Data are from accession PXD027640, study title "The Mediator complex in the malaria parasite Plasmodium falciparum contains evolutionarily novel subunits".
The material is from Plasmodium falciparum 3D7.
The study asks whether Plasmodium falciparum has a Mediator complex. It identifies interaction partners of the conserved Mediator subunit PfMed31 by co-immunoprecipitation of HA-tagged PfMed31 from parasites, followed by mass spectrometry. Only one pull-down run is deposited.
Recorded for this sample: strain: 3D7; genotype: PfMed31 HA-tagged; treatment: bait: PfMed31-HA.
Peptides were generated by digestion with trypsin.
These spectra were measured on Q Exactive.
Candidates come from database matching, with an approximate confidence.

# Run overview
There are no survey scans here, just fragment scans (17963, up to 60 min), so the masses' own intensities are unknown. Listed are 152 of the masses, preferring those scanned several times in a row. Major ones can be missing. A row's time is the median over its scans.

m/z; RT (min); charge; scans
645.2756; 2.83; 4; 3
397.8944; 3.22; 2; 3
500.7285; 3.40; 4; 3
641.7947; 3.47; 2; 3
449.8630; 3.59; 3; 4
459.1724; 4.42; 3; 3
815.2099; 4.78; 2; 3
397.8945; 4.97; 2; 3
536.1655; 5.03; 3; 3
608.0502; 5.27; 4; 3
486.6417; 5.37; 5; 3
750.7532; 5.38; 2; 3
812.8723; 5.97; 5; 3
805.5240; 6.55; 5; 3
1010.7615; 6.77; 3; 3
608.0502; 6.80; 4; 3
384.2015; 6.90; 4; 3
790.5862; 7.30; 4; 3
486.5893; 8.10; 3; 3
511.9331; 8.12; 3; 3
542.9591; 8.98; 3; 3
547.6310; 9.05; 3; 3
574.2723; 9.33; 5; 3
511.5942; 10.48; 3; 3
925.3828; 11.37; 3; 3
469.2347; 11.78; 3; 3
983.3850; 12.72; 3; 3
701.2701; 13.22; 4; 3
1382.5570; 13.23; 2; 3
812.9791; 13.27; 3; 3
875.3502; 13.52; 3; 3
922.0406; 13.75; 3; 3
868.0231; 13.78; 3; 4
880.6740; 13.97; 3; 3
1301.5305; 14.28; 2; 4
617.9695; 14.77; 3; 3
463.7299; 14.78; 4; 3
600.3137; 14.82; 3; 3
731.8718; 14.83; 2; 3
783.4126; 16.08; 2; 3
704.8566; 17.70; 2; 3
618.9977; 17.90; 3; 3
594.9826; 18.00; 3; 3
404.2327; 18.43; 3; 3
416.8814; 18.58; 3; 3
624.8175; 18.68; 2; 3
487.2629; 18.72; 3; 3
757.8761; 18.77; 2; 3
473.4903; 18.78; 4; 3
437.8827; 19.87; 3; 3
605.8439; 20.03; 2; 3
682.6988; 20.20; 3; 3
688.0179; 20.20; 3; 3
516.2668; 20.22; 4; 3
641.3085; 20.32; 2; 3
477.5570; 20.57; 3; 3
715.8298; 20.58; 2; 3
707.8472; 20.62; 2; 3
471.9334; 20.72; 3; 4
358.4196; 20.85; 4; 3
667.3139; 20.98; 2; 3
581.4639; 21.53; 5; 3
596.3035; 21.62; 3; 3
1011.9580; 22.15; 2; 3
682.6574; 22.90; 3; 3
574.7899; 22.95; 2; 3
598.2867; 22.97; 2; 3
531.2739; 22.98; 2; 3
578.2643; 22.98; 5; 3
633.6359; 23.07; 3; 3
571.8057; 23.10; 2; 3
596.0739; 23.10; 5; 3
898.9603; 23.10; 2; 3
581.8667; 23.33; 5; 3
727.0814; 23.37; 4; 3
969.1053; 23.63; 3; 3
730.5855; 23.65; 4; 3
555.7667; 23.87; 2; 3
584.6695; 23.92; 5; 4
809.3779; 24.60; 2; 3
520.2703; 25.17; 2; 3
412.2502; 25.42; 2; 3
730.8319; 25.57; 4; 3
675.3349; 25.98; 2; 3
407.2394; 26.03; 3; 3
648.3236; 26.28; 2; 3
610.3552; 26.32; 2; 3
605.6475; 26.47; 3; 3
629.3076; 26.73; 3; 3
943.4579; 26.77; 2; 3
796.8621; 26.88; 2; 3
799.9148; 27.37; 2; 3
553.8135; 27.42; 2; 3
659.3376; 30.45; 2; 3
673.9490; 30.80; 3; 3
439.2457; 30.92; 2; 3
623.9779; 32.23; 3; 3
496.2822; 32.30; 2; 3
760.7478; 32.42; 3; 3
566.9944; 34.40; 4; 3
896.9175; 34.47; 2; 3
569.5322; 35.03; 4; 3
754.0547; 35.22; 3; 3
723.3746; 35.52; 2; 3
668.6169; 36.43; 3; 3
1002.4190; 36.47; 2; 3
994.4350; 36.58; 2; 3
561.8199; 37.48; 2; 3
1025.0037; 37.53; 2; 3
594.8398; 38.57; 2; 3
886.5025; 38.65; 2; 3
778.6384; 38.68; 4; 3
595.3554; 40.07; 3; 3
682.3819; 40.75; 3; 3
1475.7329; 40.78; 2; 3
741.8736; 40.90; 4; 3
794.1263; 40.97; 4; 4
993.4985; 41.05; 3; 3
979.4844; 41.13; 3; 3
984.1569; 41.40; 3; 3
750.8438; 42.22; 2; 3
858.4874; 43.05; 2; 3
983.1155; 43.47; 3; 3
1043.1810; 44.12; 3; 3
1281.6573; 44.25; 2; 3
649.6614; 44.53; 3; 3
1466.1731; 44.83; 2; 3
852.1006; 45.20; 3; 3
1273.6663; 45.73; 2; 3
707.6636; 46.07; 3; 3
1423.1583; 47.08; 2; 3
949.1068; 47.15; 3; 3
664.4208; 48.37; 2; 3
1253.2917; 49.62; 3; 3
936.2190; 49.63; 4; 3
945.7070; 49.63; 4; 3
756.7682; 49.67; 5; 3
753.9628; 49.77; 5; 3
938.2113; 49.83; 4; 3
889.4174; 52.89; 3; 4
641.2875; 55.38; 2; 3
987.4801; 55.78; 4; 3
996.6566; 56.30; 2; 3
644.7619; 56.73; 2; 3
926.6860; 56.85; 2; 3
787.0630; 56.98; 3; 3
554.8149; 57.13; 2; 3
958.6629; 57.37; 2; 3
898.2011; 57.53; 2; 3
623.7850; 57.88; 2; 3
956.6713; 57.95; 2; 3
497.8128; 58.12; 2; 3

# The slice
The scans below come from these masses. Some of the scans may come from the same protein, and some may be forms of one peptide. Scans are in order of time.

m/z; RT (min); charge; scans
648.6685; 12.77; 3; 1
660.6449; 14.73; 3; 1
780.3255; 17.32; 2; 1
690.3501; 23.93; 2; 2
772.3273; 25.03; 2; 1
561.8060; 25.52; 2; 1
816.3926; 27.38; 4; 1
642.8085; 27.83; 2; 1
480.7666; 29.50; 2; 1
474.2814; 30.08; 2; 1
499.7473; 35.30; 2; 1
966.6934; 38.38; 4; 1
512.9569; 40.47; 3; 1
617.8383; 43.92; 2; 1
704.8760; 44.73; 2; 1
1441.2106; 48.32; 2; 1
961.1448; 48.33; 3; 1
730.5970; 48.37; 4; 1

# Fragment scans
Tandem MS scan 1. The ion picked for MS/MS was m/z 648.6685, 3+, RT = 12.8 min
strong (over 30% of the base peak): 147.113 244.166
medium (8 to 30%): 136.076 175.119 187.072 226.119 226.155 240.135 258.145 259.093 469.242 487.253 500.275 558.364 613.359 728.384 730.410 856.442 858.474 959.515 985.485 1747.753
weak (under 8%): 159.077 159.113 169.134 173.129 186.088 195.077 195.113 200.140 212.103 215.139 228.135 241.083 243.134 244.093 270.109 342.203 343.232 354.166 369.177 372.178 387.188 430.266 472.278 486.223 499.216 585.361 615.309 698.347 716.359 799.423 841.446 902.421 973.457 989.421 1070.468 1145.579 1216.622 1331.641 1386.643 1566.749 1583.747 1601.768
Proposed sequence: KEELLDAGETQGDKSVPK
Assignment confidence: secure
Annotated peaks: y1 147.11 | int DA-CO 159.08 | int QG 186.09 | int DA 187.07 | int EL-CO 215.14 | y2-H2O 226.16 | b2-H2O 240.14 | int EE-H2O 241.08 | int EL 243.13 | int DAG 244.09 | y2 244.17 | b2 258.15 | int EE 259.09 | int LLD 342.20 | y3 343.23 | int EEL-H2O 354.17 | b3-H2O 369.18 | int EEL 372.18 | b3 387.19 | y4 430.27 | a4 472.28 | b4 500.28 | y5 558.36 | a5 585.36 | b5 613.36 | b6 728.38 | y7 730.41 | b7 799.42 | y8-NH3 841.45 | b8 856.44 | y8 858.47 | y9 959.52 | b9 985.49 | y11 1145.58 | y12 1216.62 | y13 1331.64 | b13 1386.64 | b15-H2O 1583.75 | b15 1601.77

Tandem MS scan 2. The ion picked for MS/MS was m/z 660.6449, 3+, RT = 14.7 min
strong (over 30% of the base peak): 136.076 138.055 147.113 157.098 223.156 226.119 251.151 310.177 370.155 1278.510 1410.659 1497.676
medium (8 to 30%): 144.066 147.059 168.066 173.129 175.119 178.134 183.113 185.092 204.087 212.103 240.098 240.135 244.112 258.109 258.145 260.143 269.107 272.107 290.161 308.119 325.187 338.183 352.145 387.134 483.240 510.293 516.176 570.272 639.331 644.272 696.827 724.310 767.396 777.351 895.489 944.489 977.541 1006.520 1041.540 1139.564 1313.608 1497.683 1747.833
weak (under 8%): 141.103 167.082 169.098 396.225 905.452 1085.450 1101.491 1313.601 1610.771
Proposed sequence: TMHISPC[Propionamide]DEKQESLYK
Assignment confidence: probable
Annotated peaks: imm. Y 136.08 | y1 147.11 | int SP-CO 157.10 | int SP-H2O 167.08 | int SP 185.09 | int HI-CO 223.16 | int QE-H2O 240.10 | int EK-H2O 240.14 | int PC[Propionamide]-CO 244.11 | int HI 251.15 | int QE 258.11 | int EK 258.15 | int MH 269.11 | int PC[Propionamide] 272.11 | y2 310.18 | int HIS 338.18 | b3-H2O 352.15 | b3 370.16 | int PC[Propionamide]D 387.13 | b4 483.24 | y4 510.29 | int PC[Propionamide]DE 516.18 | b5 570.27 | y5 639.33 | int PC[Propionamide]DEK 644.27 | y11-H2O^2+ 696.83 | y6 767.40 | y7 895.49 | y8-H2O 1006.52 | b9 1085.45 | y9 1139.56 | y10 1313.60 | y11 1410.66 | y12 1497.68 | y13 1610.77 | y14 1747.83

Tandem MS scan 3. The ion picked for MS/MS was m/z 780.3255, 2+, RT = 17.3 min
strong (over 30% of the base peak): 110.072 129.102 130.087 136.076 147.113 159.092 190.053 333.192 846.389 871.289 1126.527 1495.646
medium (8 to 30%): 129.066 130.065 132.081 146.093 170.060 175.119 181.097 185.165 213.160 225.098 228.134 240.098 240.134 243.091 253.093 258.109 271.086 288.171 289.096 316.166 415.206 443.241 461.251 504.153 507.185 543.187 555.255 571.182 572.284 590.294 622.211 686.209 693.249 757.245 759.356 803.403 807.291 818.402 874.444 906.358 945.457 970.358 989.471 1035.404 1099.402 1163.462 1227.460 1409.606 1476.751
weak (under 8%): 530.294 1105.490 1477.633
Proposed sequence: [Acetyl]-M[Oxidation]EDHDANVEQWK
Assignment confidence: secure
Annotated peaks: imm. H 110.07 | y1-H2O 129.10 | y1-NH3 130.09 | y1 147.11 | imm. W 159.09 | b1 190.05 | int DH-CO 225.10 | int EQ-H2O 240.10 | int DH 253.09 | int EQ 258.11 | y2-NH3 316.17 | y2 333.19 | y3-H2O 443.24 | y3 461.25 | b4-CH4SO 507.19 | a4 543.19 | y9-NH3^2+ 555.26 | b4 571.18 | y4-H2O 572.28 | y4 590.29 | b5-CH4SO 622.21 | b5 686.21 | b6-CH4SO 693.25 | b6 757.25 | y6 803.40 | b7-CH4SO 807.29 | b7 871.29 | y7 874.44 | b8-CH4SO 906.36 | b8 970.36 | y8 989.47 | b9-CH4SO 1035.40 | b9 1099.40 | y9 1126.53 | b10-CH4SO 1163.46 | b10 1227.46

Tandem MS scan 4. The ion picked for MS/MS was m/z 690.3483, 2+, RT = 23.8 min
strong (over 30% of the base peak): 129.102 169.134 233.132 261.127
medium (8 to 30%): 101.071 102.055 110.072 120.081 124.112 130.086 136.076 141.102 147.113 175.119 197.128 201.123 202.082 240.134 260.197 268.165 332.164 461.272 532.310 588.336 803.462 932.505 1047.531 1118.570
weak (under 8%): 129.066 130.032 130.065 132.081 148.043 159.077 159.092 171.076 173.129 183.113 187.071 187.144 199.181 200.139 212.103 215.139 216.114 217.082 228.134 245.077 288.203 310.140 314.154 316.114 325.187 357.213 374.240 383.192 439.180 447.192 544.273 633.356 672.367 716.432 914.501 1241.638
Proposed sequence: M[Oxidation]LADELGTASNIK selected as M+1
Assignment confidence: secure
Annotated peaks: imm. E 102.06 | y1-H2O 129.10 | y1-NH3 130.09 | y1 147.11 | int GT 159.08 | int AD 187.07 | b2-CH4SO 197.13 | int NI-CO 200.14 | int SN 202.08 | int DE-CO 217.08 | int NI 228.13 | a2 233.13 | int DE 245.08 | y2 260.20 | b2 261.13 | b3-CH4SO 268.17 | b3-H2O 314.15 | int ADE 316.11 | b3 332.16 | y3-NH3 357.21 | y3 374.24 | b4-CH4SO 383.19 | b4 447.19 | y4 461.27 | y5 532.31 | y6 633.36 | y7-H2O 672.37 | y8 803.46 | y9-H2O 914.50 | y9 932.51 | y10 1047.53 | y11 1118.57

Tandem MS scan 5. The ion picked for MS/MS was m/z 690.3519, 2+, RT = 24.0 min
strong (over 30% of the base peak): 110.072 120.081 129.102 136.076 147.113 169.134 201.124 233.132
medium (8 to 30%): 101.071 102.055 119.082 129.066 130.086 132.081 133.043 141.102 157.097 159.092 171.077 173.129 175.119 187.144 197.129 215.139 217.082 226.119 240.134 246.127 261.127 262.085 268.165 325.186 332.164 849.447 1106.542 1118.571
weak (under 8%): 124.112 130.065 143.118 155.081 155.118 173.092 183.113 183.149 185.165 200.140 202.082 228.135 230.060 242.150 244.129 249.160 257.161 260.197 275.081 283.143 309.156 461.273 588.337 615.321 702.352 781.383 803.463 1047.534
Proposed sequence: M[Oxidation]LADELGTASNIK selected as M+1
Assignment confidence: secure
Annotated peaks: imm. E 102.06 | y1-H2O 129.10 | y1-NH3 130.09 | y1 147.11 | b2-CH4SO 197.13 | a2 233.13 | y2 260.20 | b2 261.13 | b3-CH4SO 268.17 | b3 332.16 | y4 461.27 | y8 803.46 | y10 1047.53 | y11 1118.57

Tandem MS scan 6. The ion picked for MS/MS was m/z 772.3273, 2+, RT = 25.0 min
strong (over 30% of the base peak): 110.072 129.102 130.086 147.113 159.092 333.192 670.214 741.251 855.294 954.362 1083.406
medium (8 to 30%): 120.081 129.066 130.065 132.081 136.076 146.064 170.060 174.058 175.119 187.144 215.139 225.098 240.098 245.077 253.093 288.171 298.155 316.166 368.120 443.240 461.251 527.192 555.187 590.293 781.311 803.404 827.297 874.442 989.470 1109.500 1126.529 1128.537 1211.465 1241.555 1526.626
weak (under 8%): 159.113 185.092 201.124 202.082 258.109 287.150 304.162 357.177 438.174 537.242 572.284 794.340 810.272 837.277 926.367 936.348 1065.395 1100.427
Relative to scan 3, this peptide measures about 16.00 Da lighter. Shared peaks include that scan's y1, y2, y3, y4, y6, y7, y8 and y9. Shifted by that mass: scan 3's b1 to 174.06, b4 to 555.19, b5 to 670.21, b6 to 741.25, b7 to 855.29.
Proposed sequence: [Acetyl]-MEDHDANVEQWK
Assignment confidence: secure
Annotated peaks: imm. H 110.07 | y1-H2O 129.10 | y1-NH3 130.09 | a1 146.06 | y1 147.11 | imm. W 159.09 | b1 174.06 | int DH-CO 225.10 | int EQ-H2O 240.10 | int ED 245.08 | int DH 253.09 | int EQ 258.11 | y2-NH3 316.17 | y2 333.19 | int VEQ 357.18 | int DHD 368.12 | int HDAN 438.17 | y3-H2O 443.24 | y3 461.25 | a4 527.19 | b4 555.19 | y4-H2O 572.28 | y4 590.29 | b5 670.21 | b6 741.25 | y6 803.40 | a7 827.30 | b7-H2O 837.28 | b7 855.29 | y7 874.44 | a8 926.37 | b8-H2O 936.35 | b8 954.36 | y8 989.47 | b9-H2O 1065.40 | b9 1083.41 | y9-NH3 1109.50 | y9 1126.53 | b10 1211.47 | y10 1241.56

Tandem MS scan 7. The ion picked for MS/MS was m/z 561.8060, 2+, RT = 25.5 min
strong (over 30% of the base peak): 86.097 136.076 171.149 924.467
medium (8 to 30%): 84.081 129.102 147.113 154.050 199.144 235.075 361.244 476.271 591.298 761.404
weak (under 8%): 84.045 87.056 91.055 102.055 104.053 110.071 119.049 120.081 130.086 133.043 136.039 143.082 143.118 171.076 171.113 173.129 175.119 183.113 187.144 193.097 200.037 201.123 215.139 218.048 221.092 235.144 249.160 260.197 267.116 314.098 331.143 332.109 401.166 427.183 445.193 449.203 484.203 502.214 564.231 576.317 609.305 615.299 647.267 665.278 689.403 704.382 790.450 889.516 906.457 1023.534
Proposed sequence: VVYGIDDTLK
Assignment confidence: secure
Annotated peaks: imm. K-NH3 84.08 | imm. L/I 86.10 | y1-H2O 129.10 | y1-NH3 130.09 | imm. Y 136.08 | int GI-CO 143.12 | y1 147.11 | int GI 171.11 | a2 171.15 | int TL-CO 187.14 | int YG-CO 193.10 | b2 199.14 | int TL 215.14 | int YG 221.09 | y2 260.20 | int DDT-H2O 314.10 | int DDT 332.11 | y3 361.24 | int GIDD 401.17 | int IDDT 445.19 | int YGID 449.20 | y4 476.27 | y5 591.30 | y6 704.38 | y7 761.40 | y8-H2O 906.46 | y8 924.47 | y9 1023.53

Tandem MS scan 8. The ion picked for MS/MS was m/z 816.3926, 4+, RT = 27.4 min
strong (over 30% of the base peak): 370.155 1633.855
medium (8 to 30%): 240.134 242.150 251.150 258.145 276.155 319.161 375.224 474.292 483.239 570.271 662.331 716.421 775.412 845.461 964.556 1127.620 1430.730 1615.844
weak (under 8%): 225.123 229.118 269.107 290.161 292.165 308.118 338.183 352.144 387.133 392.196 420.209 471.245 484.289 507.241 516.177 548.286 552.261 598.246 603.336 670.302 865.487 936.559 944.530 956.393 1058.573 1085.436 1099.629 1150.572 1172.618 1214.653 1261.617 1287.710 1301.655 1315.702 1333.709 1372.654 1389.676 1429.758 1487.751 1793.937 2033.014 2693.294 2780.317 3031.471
Against scan 2, the neutral mass is about 1282.63 Da heavier. Recurring here: scan 2's b3, b4, b5 and b9. Shifted by that mass: that scan's y1 to 1429.76 (y12 here), y11 to 2693.29 (y22 here), y12 to 2780.32 (y23 here).
Proposed sequence: TMHISPC[Propionamide]DEKQESLYKENNVELEVVEK
Assignment confidence: favoured
Annotated peaks: y2-H2O 258.15 | y2 276.16 | int HIS 338.18 | b3-H2O 352.14 | b3 370.16 | y3 375.22 | int PC[Propionamide]D 387.13 | int VELE 471.25 | y4 474.29 | b4 483.24 | int PC[Propionamide]DE 516.18 | b5-H2O 552.26 | b5 570.27 | y5 603.34 | y6 716.42 | y7 845.46 | y8 944.53 | b8 956.39 | y9 1058.57 | b9 1085.44 | y10 1172.62 | y11 1301.66 | y12 1429.76 | y17-NH3 2033.01 | y22 2693.29 | y23 2780.32

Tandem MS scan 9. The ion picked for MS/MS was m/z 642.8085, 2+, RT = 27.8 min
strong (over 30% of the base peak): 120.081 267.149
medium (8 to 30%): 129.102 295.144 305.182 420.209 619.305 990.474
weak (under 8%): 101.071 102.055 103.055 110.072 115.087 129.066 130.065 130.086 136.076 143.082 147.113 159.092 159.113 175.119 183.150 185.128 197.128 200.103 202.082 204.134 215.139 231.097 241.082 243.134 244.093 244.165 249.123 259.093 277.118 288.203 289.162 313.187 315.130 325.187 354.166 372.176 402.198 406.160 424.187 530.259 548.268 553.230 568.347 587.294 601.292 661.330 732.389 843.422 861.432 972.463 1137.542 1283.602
Proposed sequence: FFEEIAQDTGK
Assignment confidence: secure
Annotated peaks: imm. Q 101.07 | imm. E 102.06 | imm. F 120.08 | y1-H2O 129.10 | y1-NH3 130.09 | y1 147.11 | int IA 185.13 | int AQ 200.10 | y2 204.13 | int EI-CO 215.14 | int EE-CO 231.10 | int EE-H2O 241.08 | int EI 243.13 | int QD 244.09 | int FE-CO 249.12 | int EE 259.09 | a2 267.15 | int FE 277.12 | b2 295.14 | y3 305.18 | int IAQ 313.19 | int AQD 315.13 | int EEI-H2O 354.17 | int EEI 372.18 | y4-H2O 402.20 | int FEE 406.16 | y4 420.21 | b3 424.19 | y5-H2O 530.26 | y5 548.27 | b4 553.23 | y6-H2O 601.29 | y6 619.31 | y7 732.39 | y8-H2O 843.42 | y8 861.43 | y9-H2O 972.46 | y9 990.47 | y10 1137.54

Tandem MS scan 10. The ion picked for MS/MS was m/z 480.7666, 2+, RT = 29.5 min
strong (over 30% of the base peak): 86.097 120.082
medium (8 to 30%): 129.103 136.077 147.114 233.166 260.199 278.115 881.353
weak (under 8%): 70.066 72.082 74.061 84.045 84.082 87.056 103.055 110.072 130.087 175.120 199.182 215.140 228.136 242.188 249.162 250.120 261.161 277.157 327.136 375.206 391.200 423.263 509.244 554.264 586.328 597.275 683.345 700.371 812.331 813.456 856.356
Proposed sequence: FLNYYLK
Assignment confidence: probable
Annotated peaks: imm. K-NH3 84.08 | imm. L/I 86.10 | imm. N 87.06 | imm. F 120.08 | y1-H2O 129.10 | y1-NH3 130.09 | imm. Y 136.08 | y1 147.11 | int LN 228.14 | a2 233.17 | y2-H2O 242.19 | int YL-CO 249.16 | int NY-CO 250.12 | y2 260.20 | b2 261.16 | int YL 277.16 | int NY 278.12 | int YY 327.14 | b3 375.21 | int LNY 391.20 | y3 423.26 | int LNYY 554.26 | y4 586.33 | y5-NH3 683.35 | y5 700.37 | y6 813.46

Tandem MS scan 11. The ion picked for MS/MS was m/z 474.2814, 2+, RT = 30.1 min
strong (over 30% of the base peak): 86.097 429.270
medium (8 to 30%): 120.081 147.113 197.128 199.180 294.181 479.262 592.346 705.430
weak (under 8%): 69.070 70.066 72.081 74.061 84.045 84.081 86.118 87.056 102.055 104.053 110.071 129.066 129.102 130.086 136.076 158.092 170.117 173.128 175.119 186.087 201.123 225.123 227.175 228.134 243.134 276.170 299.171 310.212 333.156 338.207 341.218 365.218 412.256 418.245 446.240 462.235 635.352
Proposed sequence: EIIINAFK
Assignment confidence: secure
Annotated peaks: imm. E-H2O 84.05 | imm. K-NH3 84.08 | imm. L/I 86.10 | imm. N 87.06 | a1 102.06 | imm. F 120.08 | y1-H2O 129.10 | y1-NH3 130.09 | y1 147.11 | int NA-CO 158.09 | int NA 186.09 | int II-CO 199.18 | b2-H2O 225.12 | int II 227.18 | int IN 228.13 | b2 243.13 | y2-H2O 276.17 | y2 294.18 | int INA 299.17 | int NAF 333.16 | b3-H2O 338.21 | int IIN 341.22 | y3 365.22 | int IINA 412.26 | int INAF 446.24 | y4-NH3 462.24 | y4 479.26 | y5 592.35 | y6 705.43

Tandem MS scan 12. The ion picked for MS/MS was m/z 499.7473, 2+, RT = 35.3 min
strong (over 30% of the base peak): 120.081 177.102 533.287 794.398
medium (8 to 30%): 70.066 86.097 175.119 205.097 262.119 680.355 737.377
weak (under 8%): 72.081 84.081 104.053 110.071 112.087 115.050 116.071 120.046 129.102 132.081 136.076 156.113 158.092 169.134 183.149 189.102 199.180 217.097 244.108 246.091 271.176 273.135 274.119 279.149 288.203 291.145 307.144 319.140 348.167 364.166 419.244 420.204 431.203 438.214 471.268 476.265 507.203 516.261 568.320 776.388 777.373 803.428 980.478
Proposed sequence: GFGGFGGMLR
Assignment confidence: secure
Annotated peaks: imm. L/I 86.10 | imm. M 104.05 | imm. R-NH3 112.09 | int GG 115.05 | imm. F 120.08 | y1-NH3 158.09 | y1 175.12 | a2 177.10 | b2 205.10 | b3-H2O 244.11 | int GGM 246.09 | b3 262.12 | y2-NH3 271.18 | y2 288.20 | a4 291.15 | b4 319.14 | y3 419.24 | y4 476.27 | y5-NH3 516.26 | y5 533.29 | y6 680.36 | y7 737.38 | y8-NH3 777.37 | y8 794.40

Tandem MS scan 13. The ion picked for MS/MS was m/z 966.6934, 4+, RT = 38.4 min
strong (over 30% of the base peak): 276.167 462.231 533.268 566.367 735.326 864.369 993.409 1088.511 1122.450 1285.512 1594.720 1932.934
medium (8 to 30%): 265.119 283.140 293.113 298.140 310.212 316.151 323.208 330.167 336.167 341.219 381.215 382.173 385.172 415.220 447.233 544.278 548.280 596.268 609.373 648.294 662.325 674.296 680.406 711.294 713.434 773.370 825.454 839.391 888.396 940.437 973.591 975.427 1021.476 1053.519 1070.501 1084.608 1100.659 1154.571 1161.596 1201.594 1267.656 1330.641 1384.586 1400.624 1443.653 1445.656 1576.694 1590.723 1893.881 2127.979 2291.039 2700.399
Proposed sequence: VTDVKDDDSLLEDQYSFGNKPIVYEEESDAGETR
Assignment confidence: secure
Annotated peaks: int YE-CO 265.12 | y2 276.17 | int YE 293.11 | b3-H2O 298.14 | int PIV 310.21 | b3 316.15 | b4 415.22 | int FGNK 447.23 | y4 462.23 | y5 533.27 | y6 648.29 | y7 735.33 | b7 773.37 | y8 864.37 | b8 888.40 | b9 975.43 | y9 993.41 | b10-H2O 1070.50 | b10 1088.51 | y10 1122.45 | b11 1201.59 | y11 1285.51 | b12 1330.64 | y12 1384.59 | b13 1445.66 | y14 1594.72 | y17 1893.88 | y19 2127.98 | y20 2291.04

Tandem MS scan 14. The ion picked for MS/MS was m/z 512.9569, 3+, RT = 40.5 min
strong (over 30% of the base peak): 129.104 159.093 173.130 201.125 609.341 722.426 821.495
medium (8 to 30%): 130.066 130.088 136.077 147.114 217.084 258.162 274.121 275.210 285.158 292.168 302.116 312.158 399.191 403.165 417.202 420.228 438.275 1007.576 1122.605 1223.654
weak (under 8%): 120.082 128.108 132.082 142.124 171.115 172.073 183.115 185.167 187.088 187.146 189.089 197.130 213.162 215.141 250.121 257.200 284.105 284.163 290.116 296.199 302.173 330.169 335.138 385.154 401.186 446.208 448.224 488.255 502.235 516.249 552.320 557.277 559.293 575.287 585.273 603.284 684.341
Proposed sequence: ISLTDWVIGNYKK
Assignment confidence: probable
Annotated peaks: y1-H2O 129.10 | y1-NH3 130.09 | imm. Y 136.08 | y1 147.11 | imm. W 159.09 | int IG 171.12 | int GN 172.07 | a2 173.13 | b2-H2O 183.12 | int VI-CO 185.17 | int LT-CO 187.15 | int TD-CO 189.09 | int LT-H2O 197.13 | b2 201.13 | int VI 213.16 | int LT 215.14 | int TD 217.08 | y2-H2O 257.20 | int DW-CO 274.12 | y2 275.21 | int SLT-H2O 284.16 | int IGN 285.16 | int YK 292.17 | b3-H2O 296.20 | int DW 302.12 | int SLT 302.17 | int LTD-H2O 312.16 | int LTD 330.17 | int GNY 335.14 | int TDW-H2O 385.15 | int DWV 401.19 | int TDW 403.17 | int SLTD 417.20 | y3 438.28 | int IGNY 448.22 | int TDWV 502.24 | int LTDW 516.25 | y4 552.32 | y5 609.34 | y6 722.43 | y7 821.50 | y8 1007.58 | y9 1122.61 | y10 1223.65

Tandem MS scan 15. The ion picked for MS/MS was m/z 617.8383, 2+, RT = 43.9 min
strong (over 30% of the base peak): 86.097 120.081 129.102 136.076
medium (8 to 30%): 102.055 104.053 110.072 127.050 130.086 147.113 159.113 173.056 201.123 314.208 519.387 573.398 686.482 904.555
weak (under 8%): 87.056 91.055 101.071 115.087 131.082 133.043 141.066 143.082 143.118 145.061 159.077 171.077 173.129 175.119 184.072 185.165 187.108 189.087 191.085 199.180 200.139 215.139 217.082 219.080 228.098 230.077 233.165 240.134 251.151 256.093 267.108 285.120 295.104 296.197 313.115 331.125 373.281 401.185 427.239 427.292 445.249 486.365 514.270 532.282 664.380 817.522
Proposed sequence: GN[Deamidated]GTSMISLIIK
Assignment confidence: secure
Annotated peaks: imm. L/I 86.10 | imm. M 104.05 | y1-H2O 129.10 | y1-NH3 130.09 | int GT-CO 131.08 | int GT-H2O 141.07 | a2 145.06 | y1 147.11 | int GT 159.08 | int TS-H2O 171.08 | b2 173.06 | int IS-CO 173.13 | int TS 189.09 | int SM-CO 191.09 | int IS 201.12 | int SM 219.08 | b3 230.08 | int ISL-H2O 296.20 | b4-H2O 313.12 | int ISL 314.21 | b4 331.13 | y3 373.28 | int ISLI 427.29 | int MISL 445.25 | y4 486.37 | y5 573.40 | y6 686.48 | y7 817.52 | y8 904.56

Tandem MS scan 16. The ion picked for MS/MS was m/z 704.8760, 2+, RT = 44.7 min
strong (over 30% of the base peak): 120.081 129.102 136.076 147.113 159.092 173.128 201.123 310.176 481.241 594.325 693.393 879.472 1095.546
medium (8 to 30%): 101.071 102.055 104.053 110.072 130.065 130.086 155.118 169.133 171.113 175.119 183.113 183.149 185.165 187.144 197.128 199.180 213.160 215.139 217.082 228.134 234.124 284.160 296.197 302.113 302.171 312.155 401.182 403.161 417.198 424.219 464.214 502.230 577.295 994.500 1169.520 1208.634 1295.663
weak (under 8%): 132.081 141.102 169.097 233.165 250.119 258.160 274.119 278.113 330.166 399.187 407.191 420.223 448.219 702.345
Compared with scan 14, the neutral mass is about 128.11 Da lighter. Shared peaks include scan 14's b2 and y1. Shifted by that mass: that scan's y4 to 424.22 (y3 here), y5 to 481.24 (y4 here), y6 to 594.33 (y5 here), y7 to 693.39 (y6 here), y8 to 879.47 (y7 here).
Proposed sequence: ISLTDWVIGNYK
Assignment confidence: secure
Annotated peaks: y1-H2O 129.10 | y1-NH3 130.09 | imm. Y 136.08 | y1 147.11 | imm. W 159.09 | int IG 171.11 | a2 173.13 | b2-H2O 183.11 | int VI-CO 185.17 | int LT-CO 187.14 | int LT-H2O 197.13 | b2 201.12 | int VI 213.16 | int LT 215.14 | int TD 217.08 | int NY-CO 250.12 | int DW-CO 274.12 | int NY 278.11 | int SLT-H2O 284.16 | b3-H2O 296.20 | int DW 302.11 | int SLT 302.17 | y2 310.18 | int LTD-H2O 312.16 | int LTD 330.17 | int DWV 401.18 | int TDW 403.16 | y3-NH3 407.19 | int SLTD 417.20 | y3 424.22 | int IGNY 448.22 | y4-NH3 464.21 | y4 481.24 | int TDWV 502.23 | y5-NH3 577.30 | y5 594.33 | y6 693.39 | y7 879.47 | y8 994.50 | y9 1095.55 | y10 1208.63 | y11 1295.66

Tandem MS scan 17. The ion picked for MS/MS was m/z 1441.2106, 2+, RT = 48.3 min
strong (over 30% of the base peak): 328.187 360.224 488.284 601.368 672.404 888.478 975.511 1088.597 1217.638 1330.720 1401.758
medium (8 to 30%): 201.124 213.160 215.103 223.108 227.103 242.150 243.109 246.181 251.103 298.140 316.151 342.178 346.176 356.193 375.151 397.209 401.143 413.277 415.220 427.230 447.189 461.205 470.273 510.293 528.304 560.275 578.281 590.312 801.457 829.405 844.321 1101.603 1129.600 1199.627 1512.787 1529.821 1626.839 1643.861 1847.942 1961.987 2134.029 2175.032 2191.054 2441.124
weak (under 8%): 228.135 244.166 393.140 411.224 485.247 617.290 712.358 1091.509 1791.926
Proposed sequence: IVDISYGGDNGFNQAIELSSEALQNVK
Assignment confidence: secure
Annotated peaks: int IS 201.12 | b2 213.16 | int VD 215.10 | int SY-CO 223.11 | int LQ 242.15 | int NQ 243.11 | y2 246.18 | int SY 251.10 | int DIS-H2O 298.14 | int DIS 316.15 | b3 328.19 | int QNV 342.18 | int LQN 356.19 | y3 360.22 | int SSEA 375.15 | int YGGD 393.14 | int VDIS 415.22 | int NQAI 427.23 | y4-H2O 470.27 | y4 488.28 | b5-H2O 510.29 | b5 528.30 | y5 601.37 | y6 672.40 | y8 888.48 | y9 975.51 | y10 1088.60 | b11 1091.51 | y11-H2O 1199.63 | y11 1217.64 | y12 1330.72 | y13 1401.76 | y14-NH3 1512.79 | y14 1529.82 | y15-NH3 1626.84 | y15 1643.86 | y17 1847.94 | y18 1961.99 | y20 2134.03 | y21 2191.05

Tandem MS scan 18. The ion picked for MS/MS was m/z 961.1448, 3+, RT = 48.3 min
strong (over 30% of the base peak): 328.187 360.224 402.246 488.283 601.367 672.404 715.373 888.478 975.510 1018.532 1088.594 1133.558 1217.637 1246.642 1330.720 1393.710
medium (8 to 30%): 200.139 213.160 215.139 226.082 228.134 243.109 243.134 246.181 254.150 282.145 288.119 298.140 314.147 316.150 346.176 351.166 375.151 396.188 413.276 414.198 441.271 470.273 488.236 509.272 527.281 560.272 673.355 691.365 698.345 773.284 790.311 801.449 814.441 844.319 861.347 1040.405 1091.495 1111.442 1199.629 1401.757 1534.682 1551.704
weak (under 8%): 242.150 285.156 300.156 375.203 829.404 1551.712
Same neutral mass as scan 17, at another charge and at about the same time. The peaks in common include that scan's y5, y6, y8, y9, y10, y11, y12 and y13.
Proposed sequence: IVDISYGGDNGFNQAIELSSEALQNVK
Assignment confidence: secure
Annotated peaks: b2 213.16 | int IE-CO 215.14 | int LQ 242.15 | int NQ 243.11 | int IE 243.13 | y2 246.18 | int SEA 288.12 | int DIS-H2O 298.14 | int NQA 314.15 | int DIS 316.15 | b3 328.19 | y3 360.22 | int SSEA 375.15 | a4 413.28 | b4 441.27 | y4-H2O 470.27 | y4 488.28 | y5 601.37 | y6 672.40 | b6-H2O 673.36 | b6 691.37 | y7 801.45 | y8 888.48 | y9 975.51 | y10 1088.59 | b11 1091.50 | y11-H2O 1199.63 | y11 1217.64 | y12 1330.72 | y13 1401.76 | b15-NH3 1534.68 | b15 1551.70
Apparently also in the isolation window: EGINIFLDGFVPTDNLR (2+, m/z 960.50): b3 300.16 | y3 402.25 | b4 414.20 | b5 527.28 | y6 715.37 | y7 814.44 | y9 1018.53 | y10 1133.56 | y11 1246.64 | y12 1393.71

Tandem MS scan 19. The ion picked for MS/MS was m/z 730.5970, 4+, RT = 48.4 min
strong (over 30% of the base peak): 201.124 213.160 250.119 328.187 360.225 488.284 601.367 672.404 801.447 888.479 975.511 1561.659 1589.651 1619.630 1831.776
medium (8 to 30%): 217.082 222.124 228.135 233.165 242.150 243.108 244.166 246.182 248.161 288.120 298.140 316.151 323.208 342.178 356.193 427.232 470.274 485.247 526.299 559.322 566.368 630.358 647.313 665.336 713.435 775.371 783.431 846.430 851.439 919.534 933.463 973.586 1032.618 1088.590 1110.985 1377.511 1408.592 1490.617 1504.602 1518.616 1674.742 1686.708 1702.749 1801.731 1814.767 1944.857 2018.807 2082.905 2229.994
Relative to scan 18, the neutral mass is about 37.95 Da heavier. Recurring here: that scan's y3, y4, y5, y6, y7, y8, y9 and y10. Shifted by that mass: scan 18's b15 to 1589.65.
Proposed sequence: IVDISYGGDNGFNQAIELSSEALQNVK with a calcium ion in place of two protons (+37.947 Da); the site is not settled
Assignment confidence: probable
Annotated peaks: int IS 201.12 | b2 213.16 | int SE 217.08 | int LQ 242.15 | int NQ 243.11 | y2 246.18 | int SEA 288.12 | int DIS-H2O 298.14 | int DIS 316.15 | b3 328.19 | int QNV 342.18 | int LQN 356.19 | y3 360.23 | int NQAI 427.23 | y4-H2O 470.27 | y4 488.28 | y5 601.37 | y6 672.40 | y7-H2O 783.43 | y7 801.45 | y8 888.48 | y9 975.51 | y10 1088.59 | a14 1490.62 | b14 1518.62 | a15 1561.66 | b15 1589.65 | a16 1674.74 | b16 1702.75 | b17-NH3 1814.77 | b17 1831.78 | b18 1944.86

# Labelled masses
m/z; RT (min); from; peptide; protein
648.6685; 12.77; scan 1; KEELLDAGETQGDKSVPK; Plasmodium RESA N-terminal domain-containing protein (Q8IK74)
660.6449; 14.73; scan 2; TMHISPC[Propionamide]DEKQESLYK; Eukaryotic peptide chain release factor subunit 1 (O96203)
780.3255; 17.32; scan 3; [Acetyl]-M[Oxidation]EDHDANVEQWK; Eukaryotic peptide chain release factor subunit 1 (O96203)
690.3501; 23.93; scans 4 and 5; M[Oxidation]LADELGTASNIK selected as M+1; Eukaryotic peptide chain release factor subunit 1 (O96203)
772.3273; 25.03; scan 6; [Acetyl]-MEDHDANVEQWK; Eukaryotic peptide chain release factor subunit 1 (O96203)
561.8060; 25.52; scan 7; VVYGIDDTLK; Eukaryotic peptide chain release factor subunit 1 (O96203)
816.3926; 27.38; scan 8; TMHISPC[Propionamide]DEKQESLYKENNVELEVVEK (uncertain); Eukaryotic peptide chain release factor subunit 1 (O96203), if the peptide is right
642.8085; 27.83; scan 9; FFEEIAQDTGK; Eukaryotic peptide chain release factor subunit 1 (O96203)
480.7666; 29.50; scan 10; FLNYYLK; Plasmodium RESA N-terminal domain-containing protein (Q8IK74)
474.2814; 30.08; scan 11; EIIINAFK; Plasmodium RESA N-terminal domain-containing protein (Q8IK74)
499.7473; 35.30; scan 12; GFGGFGGMLR; Eukaryotic peptide chain release factor subunit 1 (O96203)
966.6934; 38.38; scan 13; VTDVKDDDSLLEDQYSFGNKPIVYEEESDAGETR; Plasmodium RESA N-terminal domain-containing protein (Q8IK74)
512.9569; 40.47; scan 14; ISLTDWVIGNYKK; Eukaryotic peptide chain release factor subunit 1 (O96203)
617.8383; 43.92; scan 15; GN[Deamidated]GTSMISLIIK; Eukaryotic peptide chain release factor subunit 1 (O96203)
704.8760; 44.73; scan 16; ISLTDWVIGNYK; Eukaryotic peptide chain release factor subunit 1 (O96203)
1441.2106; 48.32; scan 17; IVDISYGGDNGFNQAIELSSEALQNVK; Eukaryotic peptide chain release factor subunit 1 (O96203)
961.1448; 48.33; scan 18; IVDISYGGDNGFNQAIELSSEALQNVK; Eukaryotic peptide chain release factor subunit 1 (O96203)
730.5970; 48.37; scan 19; IVDISYGGDNGFNQAIELSSEALQNVK plus a calcium ion in place of two protons (+37.947 Da), site not determined; Eukaryotic peptide chain release factor subunit 1 (O96203)

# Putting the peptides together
- Scans 1, 10, 11 and 13: 4 peptides of Plasmodium RESA N-terminal domain-containing protein (PF3D7_1476300, Q8IK74). These scans cover residues 268-275, 307-313 and 497-548 of its 572 residues.
- Scans 2, 3, 4, 5, 6, 7, 9, 12, 14, 15, 16, 17, 18 and 19: 10 peptides of Eukaryotic peptide chain release factor subunit 1 (PF3D7_0212300, O96203). These scans cover residues 1-12, 25-36, 47-59, 249-275, 286-306, 339-354, 366-378 and 399-408 of its 427 residues. Scan 8 may belong here too.